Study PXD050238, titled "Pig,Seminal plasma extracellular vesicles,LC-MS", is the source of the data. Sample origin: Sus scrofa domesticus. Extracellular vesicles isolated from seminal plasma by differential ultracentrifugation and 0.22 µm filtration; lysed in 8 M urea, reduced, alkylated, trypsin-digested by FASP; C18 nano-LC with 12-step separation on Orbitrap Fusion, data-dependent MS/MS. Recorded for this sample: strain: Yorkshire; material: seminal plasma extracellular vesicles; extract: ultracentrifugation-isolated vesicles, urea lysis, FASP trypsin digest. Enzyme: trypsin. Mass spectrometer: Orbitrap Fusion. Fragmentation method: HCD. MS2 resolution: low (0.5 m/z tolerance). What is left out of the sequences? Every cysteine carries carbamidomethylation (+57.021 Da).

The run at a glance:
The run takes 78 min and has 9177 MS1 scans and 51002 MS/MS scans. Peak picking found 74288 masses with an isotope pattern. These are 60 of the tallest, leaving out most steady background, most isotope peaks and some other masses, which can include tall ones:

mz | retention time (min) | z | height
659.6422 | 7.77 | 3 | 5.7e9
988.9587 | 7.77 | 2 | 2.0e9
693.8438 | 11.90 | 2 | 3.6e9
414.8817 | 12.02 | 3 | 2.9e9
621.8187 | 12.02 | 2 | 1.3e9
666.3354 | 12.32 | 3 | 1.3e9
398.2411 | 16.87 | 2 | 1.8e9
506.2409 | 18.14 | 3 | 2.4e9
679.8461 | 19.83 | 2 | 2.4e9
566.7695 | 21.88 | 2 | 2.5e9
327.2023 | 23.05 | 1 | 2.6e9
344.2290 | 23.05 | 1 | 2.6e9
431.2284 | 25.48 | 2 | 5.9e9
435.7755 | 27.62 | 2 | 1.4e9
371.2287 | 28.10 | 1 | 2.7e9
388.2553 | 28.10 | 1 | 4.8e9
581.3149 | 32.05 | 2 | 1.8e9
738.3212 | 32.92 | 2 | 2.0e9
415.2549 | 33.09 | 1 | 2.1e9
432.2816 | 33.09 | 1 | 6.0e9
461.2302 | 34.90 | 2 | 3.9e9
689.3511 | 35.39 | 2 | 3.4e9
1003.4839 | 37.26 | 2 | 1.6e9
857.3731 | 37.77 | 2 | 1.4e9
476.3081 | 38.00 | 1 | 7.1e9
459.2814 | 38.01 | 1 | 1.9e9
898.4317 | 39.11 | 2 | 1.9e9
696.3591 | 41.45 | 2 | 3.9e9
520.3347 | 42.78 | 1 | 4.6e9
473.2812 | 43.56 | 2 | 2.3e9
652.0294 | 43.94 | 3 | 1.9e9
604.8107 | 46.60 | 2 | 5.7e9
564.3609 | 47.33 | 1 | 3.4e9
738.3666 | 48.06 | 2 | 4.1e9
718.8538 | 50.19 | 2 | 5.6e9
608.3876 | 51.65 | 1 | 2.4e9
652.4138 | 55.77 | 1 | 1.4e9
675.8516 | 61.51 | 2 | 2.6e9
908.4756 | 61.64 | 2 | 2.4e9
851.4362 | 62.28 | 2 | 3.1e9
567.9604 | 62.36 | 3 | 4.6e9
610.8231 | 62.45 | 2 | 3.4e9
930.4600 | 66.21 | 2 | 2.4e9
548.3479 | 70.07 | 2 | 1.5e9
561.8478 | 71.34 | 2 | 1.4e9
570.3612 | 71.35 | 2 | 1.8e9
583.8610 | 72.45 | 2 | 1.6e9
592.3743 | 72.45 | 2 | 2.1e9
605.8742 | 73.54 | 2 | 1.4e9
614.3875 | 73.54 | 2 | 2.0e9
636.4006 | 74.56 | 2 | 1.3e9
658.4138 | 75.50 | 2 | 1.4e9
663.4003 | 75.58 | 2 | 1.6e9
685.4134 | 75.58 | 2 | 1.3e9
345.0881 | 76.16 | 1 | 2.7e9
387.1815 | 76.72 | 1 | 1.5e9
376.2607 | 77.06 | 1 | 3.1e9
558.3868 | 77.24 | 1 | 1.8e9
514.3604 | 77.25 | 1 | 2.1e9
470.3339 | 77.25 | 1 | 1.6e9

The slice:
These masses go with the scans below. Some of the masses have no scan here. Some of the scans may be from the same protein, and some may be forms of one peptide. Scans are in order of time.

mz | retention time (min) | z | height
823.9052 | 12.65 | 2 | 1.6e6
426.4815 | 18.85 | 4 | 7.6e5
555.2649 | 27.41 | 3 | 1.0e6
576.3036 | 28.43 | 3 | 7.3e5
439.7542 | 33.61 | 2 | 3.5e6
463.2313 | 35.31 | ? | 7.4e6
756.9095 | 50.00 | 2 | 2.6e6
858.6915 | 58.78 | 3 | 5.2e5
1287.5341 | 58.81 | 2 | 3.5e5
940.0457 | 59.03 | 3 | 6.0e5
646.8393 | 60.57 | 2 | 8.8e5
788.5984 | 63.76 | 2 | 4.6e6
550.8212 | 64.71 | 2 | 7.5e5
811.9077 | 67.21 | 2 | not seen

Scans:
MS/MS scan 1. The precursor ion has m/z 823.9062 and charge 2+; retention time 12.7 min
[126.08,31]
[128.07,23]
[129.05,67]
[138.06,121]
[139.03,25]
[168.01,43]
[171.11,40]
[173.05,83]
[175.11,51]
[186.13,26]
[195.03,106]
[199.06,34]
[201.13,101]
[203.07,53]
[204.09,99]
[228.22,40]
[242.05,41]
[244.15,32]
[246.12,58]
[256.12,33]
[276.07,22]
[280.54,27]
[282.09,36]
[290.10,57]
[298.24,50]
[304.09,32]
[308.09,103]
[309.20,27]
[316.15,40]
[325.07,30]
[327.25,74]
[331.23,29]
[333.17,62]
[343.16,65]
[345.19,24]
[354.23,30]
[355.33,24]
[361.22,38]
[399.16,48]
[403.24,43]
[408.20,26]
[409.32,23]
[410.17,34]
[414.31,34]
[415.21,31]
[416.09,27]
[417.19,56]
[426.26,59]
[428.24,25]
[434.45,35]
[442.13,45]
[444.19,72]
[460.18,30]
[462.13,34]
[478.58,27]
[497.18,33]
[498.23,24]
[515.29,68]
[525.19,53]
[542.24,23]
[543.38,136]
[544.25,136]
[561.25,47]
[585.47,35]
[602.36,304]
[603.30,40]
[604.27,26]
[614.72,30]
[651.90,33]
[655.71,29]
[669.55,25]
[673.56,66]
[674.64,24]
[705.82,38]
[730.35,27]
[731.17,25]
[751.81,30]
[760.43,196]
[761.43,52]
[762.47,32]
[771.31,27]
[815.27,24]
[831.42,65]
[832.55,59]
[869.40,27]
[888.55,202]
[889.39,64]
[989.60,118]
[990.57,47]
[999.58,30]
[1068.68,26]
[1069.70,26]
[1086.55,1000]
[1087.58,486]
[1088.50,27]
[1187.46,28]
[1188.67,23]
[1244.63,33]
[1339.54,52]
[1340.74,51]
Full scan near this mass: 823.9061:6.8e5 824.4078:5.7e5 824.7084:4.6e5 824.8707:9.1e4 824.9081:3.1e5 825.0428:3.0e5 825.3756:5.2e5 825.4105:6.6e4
Fragment annotation:
| m/z | ion |
|---|---|
| 175.11 | y(1) +R |
| 246.12 | y(2) +A |
| 333.17 | y(3) +S |
| 602.36 | y(6) +PAT |
| 760.43 | y(8) +SA |
| 831.42 | y(9) +A |
| 888.55 | y(10) +G |
| 989.60 | y(11) +T |
| 1086.55 | y(12) +P |
| 1244.63 | y(14) +GT |
| 201.13 | b(2) +VT |
| 403.24 | b(4) +N(+0.98)S |
| 460.18 | b(5) +G |
| 561.25 | b(6) +T |
| 228.22 | y(2)-H2O |
| 298.24 | b(3)-H2O |
| 442.13 | b(5)-H2O |
| 543.38 | b(6)-H2O |
| 544.25 | b(6)-NH3 |
| 869.40 | b(10)-H2O |
| 173.05 | a(2) |
| 603.30 | y(6) iso1 |
| 761.43 | y(8) iso1 |
| 889.39 | y(10) iso1 |
| 990.57 | y(11) iso1 |
| 1087.58 | y(12) iso1 |
Possible sequences:
#1 VTN(+0.98)SGTPTGASAPATSAR [near certain, 99%]
Protein: PDZ and LIM domain 5 (PDLIM5, A0A8D1KNL1)

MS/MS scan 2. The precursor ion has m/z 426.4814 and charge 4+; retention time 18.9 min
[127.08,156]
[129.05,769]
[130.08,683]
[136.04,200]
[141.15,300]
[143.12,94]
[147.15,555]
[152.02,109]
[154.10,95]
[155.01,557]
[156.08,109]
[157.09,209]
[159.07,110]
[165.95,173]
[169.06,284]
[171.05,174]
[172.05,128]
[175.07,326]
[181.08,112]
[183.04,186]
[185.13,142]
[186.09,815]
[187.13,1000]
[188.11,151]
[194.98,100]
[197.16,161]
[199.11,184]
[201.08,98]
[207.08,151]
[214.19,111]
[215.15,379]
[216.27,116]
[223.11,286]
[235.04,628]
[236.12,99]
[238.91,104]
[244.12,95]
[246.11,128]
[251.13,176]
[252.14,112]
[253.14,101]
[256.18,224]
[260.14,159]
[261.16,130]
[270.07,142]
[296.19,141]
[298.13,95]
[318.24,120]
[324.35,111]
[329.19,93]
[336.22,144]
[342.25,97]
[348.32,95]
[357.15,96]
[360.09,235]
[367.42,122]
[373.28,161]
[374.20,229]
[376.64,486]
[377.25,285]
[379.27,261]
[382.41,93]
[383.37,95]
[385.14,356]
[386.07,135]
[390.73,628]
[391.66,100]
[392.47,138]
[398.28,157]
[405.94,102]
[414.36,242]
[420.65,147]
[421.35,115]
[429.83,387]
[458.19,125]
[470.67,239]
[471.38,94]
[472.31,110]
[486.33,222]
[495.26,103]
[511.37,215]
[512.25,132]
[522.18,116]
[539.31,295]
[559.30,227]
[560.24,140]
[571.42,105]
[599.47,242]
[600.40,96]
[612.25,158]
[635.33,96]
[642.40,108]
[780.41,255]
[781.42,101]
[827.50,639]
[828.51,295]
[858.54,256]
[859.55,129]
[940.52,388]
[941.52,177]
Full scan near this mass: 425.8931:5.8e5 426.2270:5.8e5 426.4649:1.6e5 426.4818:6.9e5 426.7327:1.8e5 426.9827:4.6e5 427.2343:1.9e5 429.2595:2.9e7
Fragment annotation:
| m/z | ion |
|---|---|
| 175.07 | y(1) +R |
| 246.11 | y(2) +A |
| 374.20 | y(3) +Q |
| 612.25 | y(5) +TH |
| 827.50 | y(8) +GSA |
| 414.36 | y(8)++ |
| 940.52 | y(9) +I |
| 539.31 | y(10)++ +H |
| 214.19 | b(2) +NV |
| 382.41 | b(7)++ |
| 429.83 | b(8)-H2O++ |
| 186.09 | a(2) |
| 828.51 | y(8) iso1 |
| 941.52 | y(9) iso1 |
Possible sequences:
#1 NVTLTPHIGSATHQAR [near certain, 98%]
Protein: Glyoxylate reductase/hydroxypyruvate reductase (LOC100157017, A0A8D0IXD5)

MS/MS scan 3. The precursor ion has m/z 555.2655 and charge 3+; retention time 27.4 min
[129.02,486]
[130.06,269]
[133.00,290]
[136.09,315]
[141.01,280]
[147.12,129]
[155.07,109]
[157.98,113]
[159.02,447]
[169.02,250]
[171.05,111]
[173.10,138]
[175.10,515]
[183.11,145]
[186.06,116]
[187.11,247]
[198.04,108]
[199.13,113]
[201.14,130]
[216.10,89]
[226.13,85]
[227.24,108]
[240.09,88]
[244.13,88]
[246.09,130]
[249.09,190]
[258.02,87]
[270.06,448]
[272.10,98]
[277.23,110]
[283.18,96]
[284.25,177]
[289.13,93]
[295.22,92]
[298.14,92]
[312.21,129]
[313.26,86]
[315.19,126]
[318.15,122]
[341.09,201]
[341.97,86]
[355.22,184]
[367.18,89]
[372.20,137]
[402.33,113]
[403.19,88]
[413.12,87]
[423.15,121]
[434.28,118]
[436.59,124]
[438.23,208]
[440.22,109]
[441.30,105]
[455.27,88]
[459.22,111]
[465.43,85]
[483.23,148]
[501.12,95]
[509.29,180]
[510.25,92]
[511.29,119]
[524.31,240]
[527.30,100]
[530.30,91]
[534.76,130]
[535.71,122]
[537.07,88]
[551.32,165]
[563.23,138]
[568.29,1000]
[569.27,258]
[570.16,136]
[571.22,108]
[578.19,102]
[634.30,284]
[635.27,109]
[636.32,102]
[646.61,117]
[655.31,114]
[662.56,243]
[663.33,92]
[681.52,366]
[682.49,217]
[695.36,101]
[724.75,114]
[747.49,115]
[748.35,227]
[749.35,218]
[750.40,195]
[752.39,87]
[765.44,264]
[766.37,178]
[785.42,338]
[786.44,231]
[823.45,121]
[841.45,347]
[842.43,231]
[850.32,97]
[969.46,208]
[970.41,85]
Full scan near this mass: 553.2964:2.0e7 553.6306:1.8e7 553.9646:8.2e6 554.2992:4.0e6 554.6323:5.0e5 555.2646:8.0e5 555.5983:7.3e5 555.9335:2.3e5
Fragment annotation:
| m/z | ion |
|---|---|
| 175.10 | y(1) +R |
| 312.21 | y(2) +H |
| 440.22 | y(3) +Q |
| 511.29 | y(4) +A |
| 568.29 | y(5) +G |
| 681.52 | y(6) +I |
| 841.45 | y(7) +C |
| 969.46 | y(8) +Q |
| 662.56 | y(11)++ +PAW |
| 748.35 | y(13)++ +GD |
| 169.02 | b(2) +AP |
| 226.13 | b(3) +G |
| 341.09 | b(4) +D |
| 438.23 | b(5) +P |
| 509.29 | b(6) +A |
| 695.36 | b(7) +W |
| 823.45 | b(8) +Q |
| 551.32 | y(5)-NH3 |
| 159.02 | Imm-W |
| 569.27 | y(5) iso1 |
| 842.43 | y(7) iso1 |
| 970.41 | y(8) iso1 |
Possible sequences:
#1 APGDPAWQCIGAQHR [near certain, 99%]
Protein: Exocyst complex component 2 (EXOC2, A0A8D1NEP3)

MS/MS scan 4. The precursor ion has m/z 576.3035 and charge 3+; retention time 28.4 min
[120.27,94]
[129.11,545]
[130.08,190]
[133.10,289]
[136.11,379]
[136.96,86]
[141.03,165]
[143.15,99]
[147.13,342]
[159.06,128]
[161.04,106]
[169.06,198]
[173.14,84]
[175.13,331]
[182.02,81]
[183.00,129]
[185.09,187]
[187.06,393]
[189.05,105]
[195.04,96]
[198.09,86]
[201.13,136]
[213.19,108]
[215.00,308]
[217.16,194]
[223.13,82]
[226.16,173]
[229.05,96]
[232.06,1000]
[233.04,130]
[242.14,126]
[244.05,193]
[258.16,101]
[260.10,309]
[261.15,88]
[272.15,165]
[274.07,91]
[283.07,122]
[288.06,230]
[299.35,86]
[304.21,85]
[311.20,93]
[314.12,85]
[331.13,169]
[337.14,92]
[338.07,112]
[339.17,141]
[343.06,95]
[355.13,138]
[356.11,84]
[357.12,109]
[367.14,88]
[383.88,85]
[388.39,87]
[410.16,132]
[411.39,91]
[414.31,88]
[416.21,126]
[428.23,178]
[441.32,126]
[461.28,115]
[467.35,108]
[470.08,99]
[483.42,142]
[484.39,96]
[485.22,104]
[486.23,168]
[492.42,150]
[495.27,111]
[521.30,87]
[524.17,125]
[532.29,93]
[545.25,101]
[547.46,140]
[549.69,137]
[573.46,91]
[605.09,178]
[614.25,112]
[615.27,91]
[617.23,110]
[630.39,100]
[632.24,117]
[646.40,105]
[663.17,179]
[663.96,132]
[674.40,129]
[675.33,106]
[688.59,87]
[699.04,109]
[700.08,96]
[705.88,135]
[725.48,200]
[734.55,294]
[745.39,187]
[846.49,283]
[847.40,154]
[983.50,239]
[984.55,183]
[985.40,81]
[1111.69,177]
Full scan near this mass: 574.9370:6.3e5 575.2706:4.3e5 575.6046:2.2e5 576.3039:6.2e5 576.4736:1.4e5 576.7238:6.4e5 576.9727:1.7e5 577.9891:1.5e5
Fragment annotation:
| m/z | ion |
|---|---|
| 175.13 | y(1) +R |
| 416.21 | y(3) +IK |
| 545.25 | y(4) +E |
| 674.40 | y(5) +E |
| 745.39 | y(6) +A |
| 846.49 | y(7) +T |
| 983.50 | y(8) +H |
| 492.42 | y(8)++ |
| 699.04 | y(12)++ |
| 734.55 | y(13)++ +A |
| 260.10 | b(2) +CV |
| 331.13 | b(3) +A |
| 441.32 | b(8)++ |
| 242.14 | b(2)-H2O |
| 485.22 | b(5)-H2O |
| 232.06 | a(2) |
| 847.40 | y(7) iso1 |
| 984.55 | y(8) iso1 |
Possible sequences:
#1 CVAATLQHTAEEIKR [near certain, 99%]
Protein: Exocyst complex component 2 (EXOC2, A0A8D1NEP3)

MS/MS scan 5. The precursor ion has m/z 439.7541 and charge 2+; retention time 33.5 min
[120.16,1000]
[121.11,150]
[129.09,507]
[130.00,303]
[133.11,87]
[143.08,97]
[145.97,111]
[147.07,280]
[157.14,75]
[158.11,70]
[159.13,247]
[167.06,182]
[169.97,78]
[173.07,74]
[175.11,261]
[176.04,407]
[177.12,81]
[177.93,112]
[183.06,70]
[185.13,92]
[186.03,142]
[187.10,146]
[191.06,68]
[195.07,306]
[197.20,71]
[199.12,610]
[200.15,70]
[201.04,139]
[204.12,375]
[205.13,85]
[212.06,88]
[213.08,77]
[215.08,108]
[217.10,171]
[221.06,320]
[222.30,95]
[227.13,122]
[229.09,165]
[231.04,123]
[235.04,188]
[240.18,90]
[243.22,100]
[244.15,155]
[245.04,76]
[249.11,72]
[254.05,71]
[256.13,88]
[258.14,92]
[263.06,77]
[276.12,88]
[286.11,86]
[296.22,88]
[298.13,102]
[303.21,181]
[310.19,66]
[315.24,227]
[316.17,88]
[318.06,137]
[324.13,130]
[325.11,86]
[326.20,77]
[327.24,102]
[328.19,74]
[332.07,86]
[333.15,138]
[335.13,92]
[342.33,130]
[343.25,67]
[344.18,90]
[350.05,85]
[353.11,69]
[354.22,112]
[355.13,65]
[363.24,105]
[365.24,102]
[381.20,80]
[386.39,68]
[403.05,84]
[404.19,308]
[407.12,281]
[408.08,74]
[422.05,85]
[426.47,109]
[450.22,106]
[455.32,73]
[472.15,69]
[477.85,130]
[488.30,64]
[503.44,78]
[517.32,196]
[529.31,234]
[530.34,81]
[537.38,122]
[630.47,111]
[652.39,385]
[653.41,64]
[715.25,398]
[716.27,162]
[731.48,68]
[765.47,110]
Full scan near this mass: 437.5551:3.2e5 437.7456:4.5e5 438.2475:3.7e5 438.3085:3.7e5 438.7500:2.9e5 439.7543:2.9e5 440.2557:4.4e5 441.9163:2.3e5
Fragment annotation:
| m/z | ion |
|---|---|
| 147.07 | y(1) +K |
| 303.21 | y(3) +GV |
| 450.22 | y(4) +F |
| 537.38 | y(5) +S |
| 652.39 | y(6) +D |
| 765.47 | y(7) +I |
| 227.13 | b(2) +LI |
| 342.33 | b(3) +D |
| 129.09 | y(1)-H2O |
| 324.13 | b(3)-H2O |
| 199.12 | a(2) |
| 120.16 | Imm-F |
| 653.41 | y(6) iso1 |
Possible sequences:
#1 LIDSFGVK [very likely, 95%]
Protein: Glyoxylate reductase/hydroxypyruvate reductase (LOC100157017, A0A8D0IXD5)

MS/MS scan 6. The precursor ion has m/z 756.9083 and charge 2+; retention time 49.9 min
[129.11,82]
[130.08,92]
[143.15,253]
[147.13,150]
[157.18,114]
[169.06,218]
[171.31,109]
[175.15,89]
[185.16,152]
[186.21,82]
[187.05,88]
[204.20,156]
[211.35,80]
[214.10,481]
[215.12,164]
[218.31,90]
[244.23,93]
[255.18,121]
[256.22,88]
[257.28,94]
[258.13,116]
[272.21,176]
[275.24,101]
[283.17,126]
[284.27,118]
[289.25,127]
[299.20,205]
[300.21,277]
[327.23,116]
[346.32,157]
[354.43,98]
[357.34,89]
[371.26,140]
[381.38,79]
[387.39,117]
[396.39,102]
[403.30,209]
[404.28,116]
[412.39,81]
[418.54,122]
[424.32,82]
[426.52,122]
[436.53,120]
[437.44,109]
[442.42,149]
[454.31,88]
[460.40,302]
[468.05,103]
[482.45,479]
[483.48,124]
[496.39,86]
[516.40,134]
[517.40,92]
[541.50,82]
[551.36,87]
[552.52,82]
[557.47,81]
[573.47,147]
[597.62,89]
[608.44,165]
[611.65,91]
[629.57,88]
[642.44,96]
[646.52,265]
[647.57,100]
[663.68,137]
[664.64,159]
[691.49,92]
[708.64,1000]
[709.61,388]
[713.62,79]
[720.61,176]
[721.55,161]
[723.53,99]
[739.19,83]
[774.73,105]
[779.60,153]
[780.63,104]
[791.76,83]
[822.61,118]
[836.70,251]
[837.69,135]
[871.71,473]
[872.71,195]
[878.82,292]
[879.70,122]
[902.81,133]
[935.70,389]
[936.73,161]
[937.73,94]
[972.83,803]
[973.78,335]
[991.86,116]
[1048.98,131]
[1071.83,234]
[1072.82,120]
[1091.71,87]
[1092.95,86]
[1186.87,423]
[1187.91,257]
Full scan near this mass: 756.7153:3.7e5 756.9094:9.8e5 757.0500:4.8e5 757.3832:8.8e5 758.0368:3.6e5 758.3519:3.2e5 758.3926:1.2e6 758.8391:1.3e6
Fragment annotation:
| m/z | ion |
|---|---|
| 175.15 | y(1) +R |
| 272.21 | y(2) +P |
| 482.45 | y(4) +PL |
| 611.65 | y(5) +E |
| 708.64 | y(6) +P |
| 871.71 | y(7) +Y |
| 972.83 | y(8) +T |
| 1071.83 | y(9) +V |
| 1186.87 | y(10) +D |
| 143.15 | b(2) +AA |
| 214.10 | b(3) +A |
| 327.23 | b(4) +L |
| 442.42 | b(5) +D |
| 541.50 | b(6) +V |
| 642.44 | b(7) +T |
| 902.81 | b(9) +YP |
| 424.32 | b(5)-H2O |
| 483.48 | y(4) iso1 |
| 709.61 | y(6) iso1 |
| 872.71 | y(7) iso1 |
| 973.78 | y(8) iso1 |
| 1072.82 | y(9) iso1 |
| 1187.91 | y(10) iso1 |
Possible sequences:
#1 AAALDVTYPEPLPR [near certain, 99%]
Protein: Glyoxylate reductase/hydroxypyruvate reductase (LOC100157017, A0A8D0IXD5)

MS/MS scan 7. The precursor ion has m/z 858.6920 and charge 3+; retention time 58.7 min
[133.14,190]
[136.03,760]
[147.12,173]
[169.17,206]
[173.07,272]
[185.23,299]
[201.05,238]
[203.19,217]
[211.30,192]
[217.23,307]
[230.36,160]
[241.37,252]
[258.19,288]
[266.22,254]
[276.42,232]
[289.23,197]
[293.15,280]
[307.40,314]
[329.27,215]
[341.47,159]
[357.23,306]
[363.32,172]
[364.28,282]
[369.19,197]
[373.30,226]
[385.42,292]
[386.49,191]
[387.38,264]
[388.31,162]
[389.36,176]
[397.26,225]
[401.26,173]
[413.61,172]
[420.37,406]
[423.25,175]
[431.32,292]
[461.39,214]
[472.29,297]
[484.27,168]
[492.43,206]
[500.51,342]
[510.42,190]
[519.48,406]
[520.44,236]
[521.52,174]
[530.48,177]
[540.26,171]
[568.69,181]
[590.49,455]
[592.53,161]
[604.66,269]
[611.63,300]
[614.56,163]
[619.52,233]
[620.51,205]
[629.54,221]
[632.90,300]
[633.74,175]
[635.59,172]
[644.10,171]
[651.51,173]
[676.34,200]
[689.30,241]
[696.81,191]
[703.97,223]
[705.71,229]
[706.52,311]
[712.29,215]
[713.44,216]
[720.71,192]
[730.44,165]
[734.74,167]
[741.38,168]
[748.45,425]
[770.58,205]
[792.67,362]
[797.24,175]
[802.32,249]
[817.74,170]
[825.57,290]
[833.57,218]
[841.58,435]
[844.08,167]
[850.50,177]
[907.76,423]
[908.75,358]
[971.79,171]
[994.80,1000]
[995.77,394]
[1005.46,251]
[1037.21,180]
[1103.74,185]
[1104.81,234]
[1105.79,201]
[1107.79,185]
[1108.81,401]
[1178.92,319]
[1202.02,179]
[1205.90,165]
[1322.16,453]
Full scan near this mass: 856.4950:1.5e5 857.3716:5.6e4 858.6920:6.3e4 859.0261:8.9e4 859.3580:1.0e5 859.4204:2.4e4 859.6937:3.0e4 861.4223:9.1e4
Fragment annotation:
| m/z | ion |
|---|---|
| 307.40 | y(2) +CK |
| 420.37 | y(3) +L |
| 519.48 | y(4) +V |
| 590.49 | y(5) +A |
| 705.71 | y(6) +D |
| 792.67 | y(7) +S |
| 907.76 | y(8) +D |
| 994.80 | y(9) +S |
| 1107.79 | y(10) +L |
| 1178.92 | y(11) +A |
| 971.79 | y(17)++ |
| 431.32 | b(4) |
| 748.45 | b(7) +DSD |
| 1005.46 | b(9) +PC |
| 734.74 | b(13)++ |
| 730.44 | b(7)-H2O |
| 136.03 | Imm-Y |
| 995.77 | y(9) iso1 |
Possible sequences:
#1 GDEEDSDPCVYEALSDSDAVLCK [near certain, 99%]
Protein: Phosphatidylethanolamine binding protein 4 (PEBP4, A0A4X1VEI0)

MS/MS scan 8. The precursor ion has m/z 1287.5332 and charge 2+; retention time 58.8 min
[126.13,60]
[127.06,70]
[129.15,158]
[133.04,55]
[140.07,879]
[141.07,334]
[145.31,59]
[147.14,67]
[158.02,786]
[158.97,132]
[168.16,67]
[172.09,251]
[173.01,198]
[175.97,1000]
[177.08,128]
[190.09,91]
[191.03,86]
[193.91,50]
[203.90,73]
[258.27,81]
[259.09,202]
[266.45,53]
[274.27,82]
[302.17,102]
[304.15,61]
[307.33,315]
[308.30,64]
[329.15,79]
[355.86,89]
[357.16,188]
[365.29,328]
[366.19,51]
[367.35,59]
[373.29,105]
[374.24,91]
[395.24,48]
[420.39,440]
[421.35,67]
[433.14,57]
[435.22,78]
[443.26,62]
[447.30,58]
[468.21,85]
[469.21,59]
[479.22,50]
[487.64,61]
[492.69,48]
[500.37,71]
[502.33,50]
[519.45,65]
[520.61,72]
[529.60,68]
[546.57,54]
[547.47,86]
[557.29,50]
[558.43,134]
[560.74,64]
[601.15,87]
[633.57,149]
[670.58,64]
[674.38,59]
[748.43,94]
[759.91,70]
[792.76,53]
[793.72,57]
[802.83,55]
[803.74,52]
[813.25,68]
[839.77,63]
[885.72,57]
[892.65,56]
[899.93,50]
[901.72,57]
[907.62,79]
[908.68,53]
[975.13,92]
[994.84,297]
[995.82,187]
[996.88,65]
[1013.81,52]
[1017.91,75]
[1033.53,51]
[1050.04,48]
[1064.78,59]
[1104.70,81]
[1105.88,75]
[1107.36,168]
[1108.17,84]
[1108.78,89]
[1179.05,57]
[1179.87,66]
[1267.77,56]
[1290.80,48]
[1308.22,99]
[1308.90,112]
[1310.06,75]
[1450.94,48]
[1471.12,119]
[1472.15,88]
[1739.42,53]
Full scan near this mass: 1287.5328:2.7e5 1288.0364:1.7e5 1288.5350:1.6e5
The same neutral mass as scan 7, in a different charge state and at about the same time. Recurring here: scan 7's b(7), y(2), y(3), y(4), y(7), y(8) and y(9).
Fragment annotation:
| m/z | ion |
|---|---|
| 147.14 | y(1) +K |
| 307.33 | y(2) +C |
| 420.39 | y(3) +L |
| 519.45 | y(4) +V |
| 792.76 | y(7) +SDA |
| 907.62 | y(8) +D |
| 994.84 | y(9) +S |
| 1471.12 | y(13) |
| 302.17 | b(3) +GDE |
| 633.57 | b(6) +EDS |
| 748.43 | b(7) +D |
| 1104.70 | b(10) +PCV |
| 1267.77 | b(11) +Y |
| 129.15 | y(1)-H2O |
| 1290.80 | y(12)-NH3 |
| 145.31 | a(2) |
| 274.27 | a(3) |
| 421.35 | y(3) iso1 |
| 908.68 | y(8) iso1 |
| 995.82 | y(9) iso1 |
| 1472.15 | y(13) iso1 |
Possible sequences:
#1 GDEEDSDPCVYEALSDSDAVLCK [near certain, 99%]
Protein: Phosphatidylethanolamine binding protein 4 (PEBP4, A0A4X1VEI0)

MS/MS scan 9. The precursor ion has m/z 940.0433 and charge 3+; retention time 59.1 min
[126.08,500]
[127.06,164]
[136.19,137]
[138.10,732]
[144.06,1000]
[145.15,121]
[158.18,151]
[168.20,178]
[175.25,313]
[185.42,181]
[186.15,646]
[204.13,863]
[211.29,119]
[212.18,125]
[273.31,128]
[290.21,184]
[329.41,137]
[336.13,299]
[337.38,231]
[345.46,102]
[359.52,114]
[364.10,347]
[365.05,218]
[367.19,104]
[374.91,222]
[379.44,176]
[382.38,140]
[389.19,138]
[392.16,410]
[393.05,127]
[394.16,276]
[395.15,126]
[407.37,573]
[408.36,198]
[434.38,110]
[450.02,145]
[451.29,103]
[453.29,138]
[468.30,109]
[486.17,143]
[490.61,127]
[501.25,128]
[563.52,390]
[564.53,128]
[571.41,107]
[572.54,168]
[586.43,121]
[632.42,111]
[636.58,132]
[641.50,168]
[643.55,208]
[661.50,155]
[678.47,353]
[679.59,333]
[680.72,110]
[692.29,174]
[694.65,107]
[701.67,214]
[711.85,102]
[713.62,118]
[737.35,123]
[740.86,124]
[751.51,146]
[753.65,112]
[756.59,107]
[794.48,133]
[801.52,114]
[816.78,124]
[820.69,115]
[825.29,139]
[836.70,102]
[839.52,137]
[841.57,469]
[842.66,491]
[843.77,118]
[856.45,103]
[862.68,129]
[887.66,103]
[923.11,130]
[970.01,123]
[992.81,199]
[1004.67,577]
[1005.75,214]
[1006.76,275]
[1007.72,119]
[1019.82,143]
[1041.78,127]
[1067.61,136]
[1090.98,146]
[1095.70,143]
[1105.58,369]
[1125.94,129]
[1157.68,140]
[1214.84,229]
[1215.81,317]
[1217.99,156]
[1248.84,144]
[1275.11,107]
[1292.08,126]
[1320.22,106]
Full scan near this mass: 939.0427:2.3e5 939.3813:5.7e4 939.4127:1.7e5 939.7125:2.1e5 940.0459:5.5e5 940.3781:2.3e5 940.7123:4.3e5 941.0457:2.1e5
Fragment annotation: nothing assigned
Possible sequences: not identified

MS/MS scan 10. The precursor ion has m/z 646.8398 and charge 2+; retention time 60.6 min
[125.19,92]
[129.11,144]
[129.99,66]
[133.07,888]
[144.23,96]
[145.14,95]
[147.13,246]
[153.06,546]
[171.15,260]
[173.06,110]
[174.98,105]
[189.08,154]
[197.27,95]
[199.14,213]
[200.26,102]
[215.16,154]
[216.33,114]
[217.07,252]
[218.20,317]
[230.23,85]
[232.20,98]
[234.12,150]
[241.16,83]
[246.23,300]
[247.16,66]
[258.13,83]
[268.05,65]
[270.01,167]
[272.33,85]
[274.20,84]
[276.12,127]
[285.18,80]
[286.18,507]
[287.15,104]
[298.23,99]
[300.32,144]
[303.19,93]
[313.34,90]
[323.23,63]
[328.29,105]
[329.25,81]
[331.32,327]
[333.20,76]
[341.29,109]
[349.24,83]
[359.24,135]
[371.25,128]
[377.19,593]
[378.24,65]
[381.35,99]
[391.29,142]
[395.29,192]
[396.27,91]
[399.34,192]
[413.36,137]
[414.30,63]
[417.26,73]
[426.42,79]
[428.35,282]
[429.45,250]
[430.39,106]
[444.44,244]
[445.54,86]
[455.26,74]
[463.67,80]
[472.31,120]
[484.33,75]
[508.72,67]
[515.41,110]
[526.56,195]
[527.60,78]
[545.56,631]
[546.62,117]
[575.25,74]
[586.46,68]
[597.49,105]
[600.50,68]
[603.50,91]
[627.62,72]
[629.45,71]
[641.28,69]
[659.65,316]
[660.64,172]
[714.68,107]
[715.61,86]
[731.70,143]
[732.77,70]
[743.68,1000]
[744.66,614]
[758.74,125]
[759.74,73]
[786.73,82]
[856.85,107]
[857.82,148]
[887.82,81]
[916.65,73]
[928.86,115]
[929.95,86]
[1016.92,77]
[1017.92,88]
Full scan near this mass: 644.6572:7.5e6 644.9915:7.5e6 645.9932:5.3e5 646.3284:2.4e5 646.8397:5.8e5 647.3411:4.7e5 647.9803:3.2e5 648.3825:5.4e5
Fragment annotation: nothing assigned
Possible sequences: none found

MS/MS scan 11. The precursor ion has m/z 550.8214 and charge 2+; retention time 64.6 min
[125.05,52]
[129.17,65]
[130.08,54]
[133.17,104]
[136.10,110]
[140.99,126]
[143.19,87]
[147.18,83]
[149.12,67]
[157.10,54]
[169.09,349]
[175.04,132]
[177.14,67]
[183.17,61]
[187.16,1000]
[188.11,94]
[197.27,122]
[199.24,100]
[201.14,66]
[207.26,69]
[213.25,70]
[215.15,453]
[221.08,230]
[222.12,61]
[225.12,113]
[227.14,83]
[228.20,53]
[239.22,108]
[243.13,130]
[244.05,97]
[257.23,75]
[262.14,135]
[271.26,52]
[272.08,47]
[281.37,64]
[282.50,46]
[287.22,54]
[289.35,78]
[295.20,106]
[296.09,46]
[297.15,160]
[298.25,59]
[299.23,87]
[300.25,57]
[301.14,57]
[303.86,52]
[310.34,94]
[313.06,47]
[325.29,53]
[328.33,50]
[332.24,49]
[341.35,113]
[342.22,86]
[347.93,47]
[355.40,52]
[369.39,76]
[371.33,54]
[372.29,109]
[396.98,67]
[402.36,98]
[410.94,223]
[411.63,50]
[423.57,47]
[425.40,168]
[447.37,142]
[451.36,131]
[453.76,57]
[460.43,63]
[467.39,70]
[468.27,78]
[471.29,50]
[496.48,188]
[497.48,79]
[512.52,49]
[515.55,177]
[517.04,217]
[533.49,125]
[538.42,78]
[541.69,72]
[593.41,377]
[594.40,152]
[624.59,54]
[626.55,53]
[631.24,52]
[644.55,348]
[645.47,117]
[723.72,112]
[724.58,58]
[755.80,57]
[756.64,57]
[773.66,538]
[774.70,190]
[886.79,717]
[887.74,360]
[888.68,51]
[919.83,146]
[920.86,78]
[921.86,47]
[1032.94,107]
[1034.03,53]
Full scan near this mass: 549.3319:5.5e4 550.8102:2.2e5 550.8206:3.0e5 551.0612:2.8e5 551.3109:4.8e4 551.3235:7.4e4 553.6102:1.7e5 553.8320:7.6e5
Fragment annotation:
| m/z | ion |
|---|---|
| 175.04 | y(1) +R |
| 289.35 | y(2) +N |
| 402.36 | y(3) +L |
| 515.55 | y(4) +L |
| 644.55 | y(5) +E |
| 773.66 | y(6) +E |
| 886.79 | y(7) +L |
| 215.15 | b(2) +TL |
| 328.33 | b(3) +L |
| 626.55 | y(5)-H2O |
| 197.27 | b(2)-H2O |
| 310.34 | b(3)-H2O |
| 187.16 | a(2) |
| 645.47 | y(5) iso1 |
| 774.70 | y(6) iso1 |
| 887.74 | y(7) iso1 |
Possible sequences:
#1 TLLEELLNR [near certain, 99%]
Protein: Exocyst complex component 2 (EXOC2, A0A8D1NEP3)

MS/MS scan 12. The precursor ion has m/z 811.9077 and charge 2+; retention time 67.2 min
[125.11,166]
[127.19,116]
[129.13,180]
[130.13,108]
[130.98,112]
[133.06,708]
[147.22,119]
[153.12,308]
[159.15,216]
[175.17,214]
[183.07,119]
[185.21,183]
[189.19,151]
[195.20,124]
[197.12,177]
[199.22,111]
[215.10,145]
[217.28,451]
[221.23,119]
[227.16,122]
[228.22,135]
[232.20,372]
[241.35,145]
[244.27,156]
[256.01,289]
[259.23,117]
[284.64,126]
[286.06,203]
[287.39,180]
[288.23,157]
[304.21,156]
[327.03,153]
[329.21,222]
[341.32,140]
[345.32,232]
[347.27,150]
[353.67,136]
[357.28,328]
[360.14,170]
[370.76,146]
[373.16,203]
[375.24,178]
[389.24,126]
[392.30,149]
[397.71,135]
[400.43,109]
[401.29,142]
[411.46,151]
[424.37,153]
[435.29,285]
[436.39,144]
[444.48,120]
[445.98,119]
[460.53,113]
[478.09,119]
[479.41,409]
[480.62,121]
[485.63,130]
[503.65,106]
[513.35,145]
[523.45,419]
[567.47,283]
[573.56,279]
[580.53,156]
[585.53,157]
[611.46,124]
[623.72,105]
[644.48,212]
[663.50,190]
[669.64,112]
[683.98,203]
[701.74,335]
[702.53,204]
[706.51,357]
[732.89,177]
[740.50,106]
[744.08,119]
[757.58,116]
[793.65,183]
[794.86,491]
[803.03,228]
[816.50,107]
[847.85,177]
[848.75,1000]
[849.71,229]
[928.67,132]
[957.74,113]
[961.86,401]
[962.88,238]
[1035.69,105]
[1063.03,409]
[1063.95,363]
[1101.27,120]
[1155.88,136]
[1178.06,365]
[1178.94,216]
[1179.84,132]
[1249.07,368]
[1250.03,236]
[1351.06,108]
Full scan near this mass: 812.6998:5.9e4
Fragment annotation:
| m/z | ion |
|---|---|
| 232.20 | y(2) +GR |
| 345.32 | y(3) +L |
| 444.48 | y(4) +V |
| 573.56 | y(5) +E |
| 701.74 | y(6) +Q |
| 848.75 | y(7) +F |
| 961.86 | y(8) +L |
| 1063.03 | y(9) +T |
| 1178.06 | y(10) +D |
| 1249.07 | y(11) +A |
| 375.24 | b(4) |
| 357.28 | b(4)-H2O |
| 644.48 | b(7)-H2O |
| 757.58 | b(8)-H2O |
| 849.71 | y(7) iso1 |
| 962.88 | y(8) iso1 |
| 1178.94 | y(10) iso1 |
| 1250.03 | y(11) iso1 |
Possible sequences:
#1 ASN(+0.98)TADTLFQEVLGR [near certain, 98%]
Protein: Exocyst complex component 2 (EXOC2, A0A8D1NEP3)

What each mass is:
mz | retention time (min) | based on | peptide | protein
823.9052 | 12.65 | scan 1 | VTN(+0.98)SGTPTGASAPATSAR | PDLIM5
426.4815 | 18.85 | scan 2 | NVTLTPHIGSATHQAR | Glyoxylate reductase/hydroxypyruvate reductase (A0A8D0IXD5)
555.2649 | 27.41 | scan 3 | APGDPAWQCIGAQHR | EXOC2
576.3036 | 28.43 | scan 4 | CVAATLQHTAEEIKR | EXOC2
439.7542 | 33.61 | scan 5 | LIDSFGVK | Glyoxylate reductase/hydroxypyruvate reductase (A0A8D0IXD5)
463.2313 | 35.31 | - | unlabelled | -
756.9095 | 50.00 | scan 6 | AAALDVTYPEPLPR | Glyoxylate reductase/hydroxypyruvate reductase (A0A8D0IXD5)
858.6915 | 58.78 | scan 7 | GDEEDSDPCVYEALSDSDAVLCK | PEBP4
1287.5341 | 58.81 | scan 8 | GDEEDSDPCVYEALSDSDAVLCK | PEBP4
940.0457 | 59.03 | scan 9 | unlabelled | -
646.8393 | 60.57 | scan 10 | unlabelled | -
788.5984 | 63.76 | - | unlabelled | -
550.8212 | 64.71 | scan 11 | TLLEELLNR | EXOC2
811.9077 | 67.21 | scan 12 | ASN(+0.98)TADTLFQEVLGR | EXOC2

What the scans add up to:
- Scans 2, 5 and 6: 3 peptides of Glyoxylate reductase/hydroxypyruvate reductase (LOC100157017, A0A8D0IXD5). These scans cover residues 109-116, 282-295 and 304-319 of its 346 residues.
- Scans 3, 4, 11 and 12: 4 peptides of Exocyst complex component 2 (EXOC2, A0A8D1NEP3). These scans cover residues 249-263, 365-379, 586-600 and 894-902 of its 924 residues.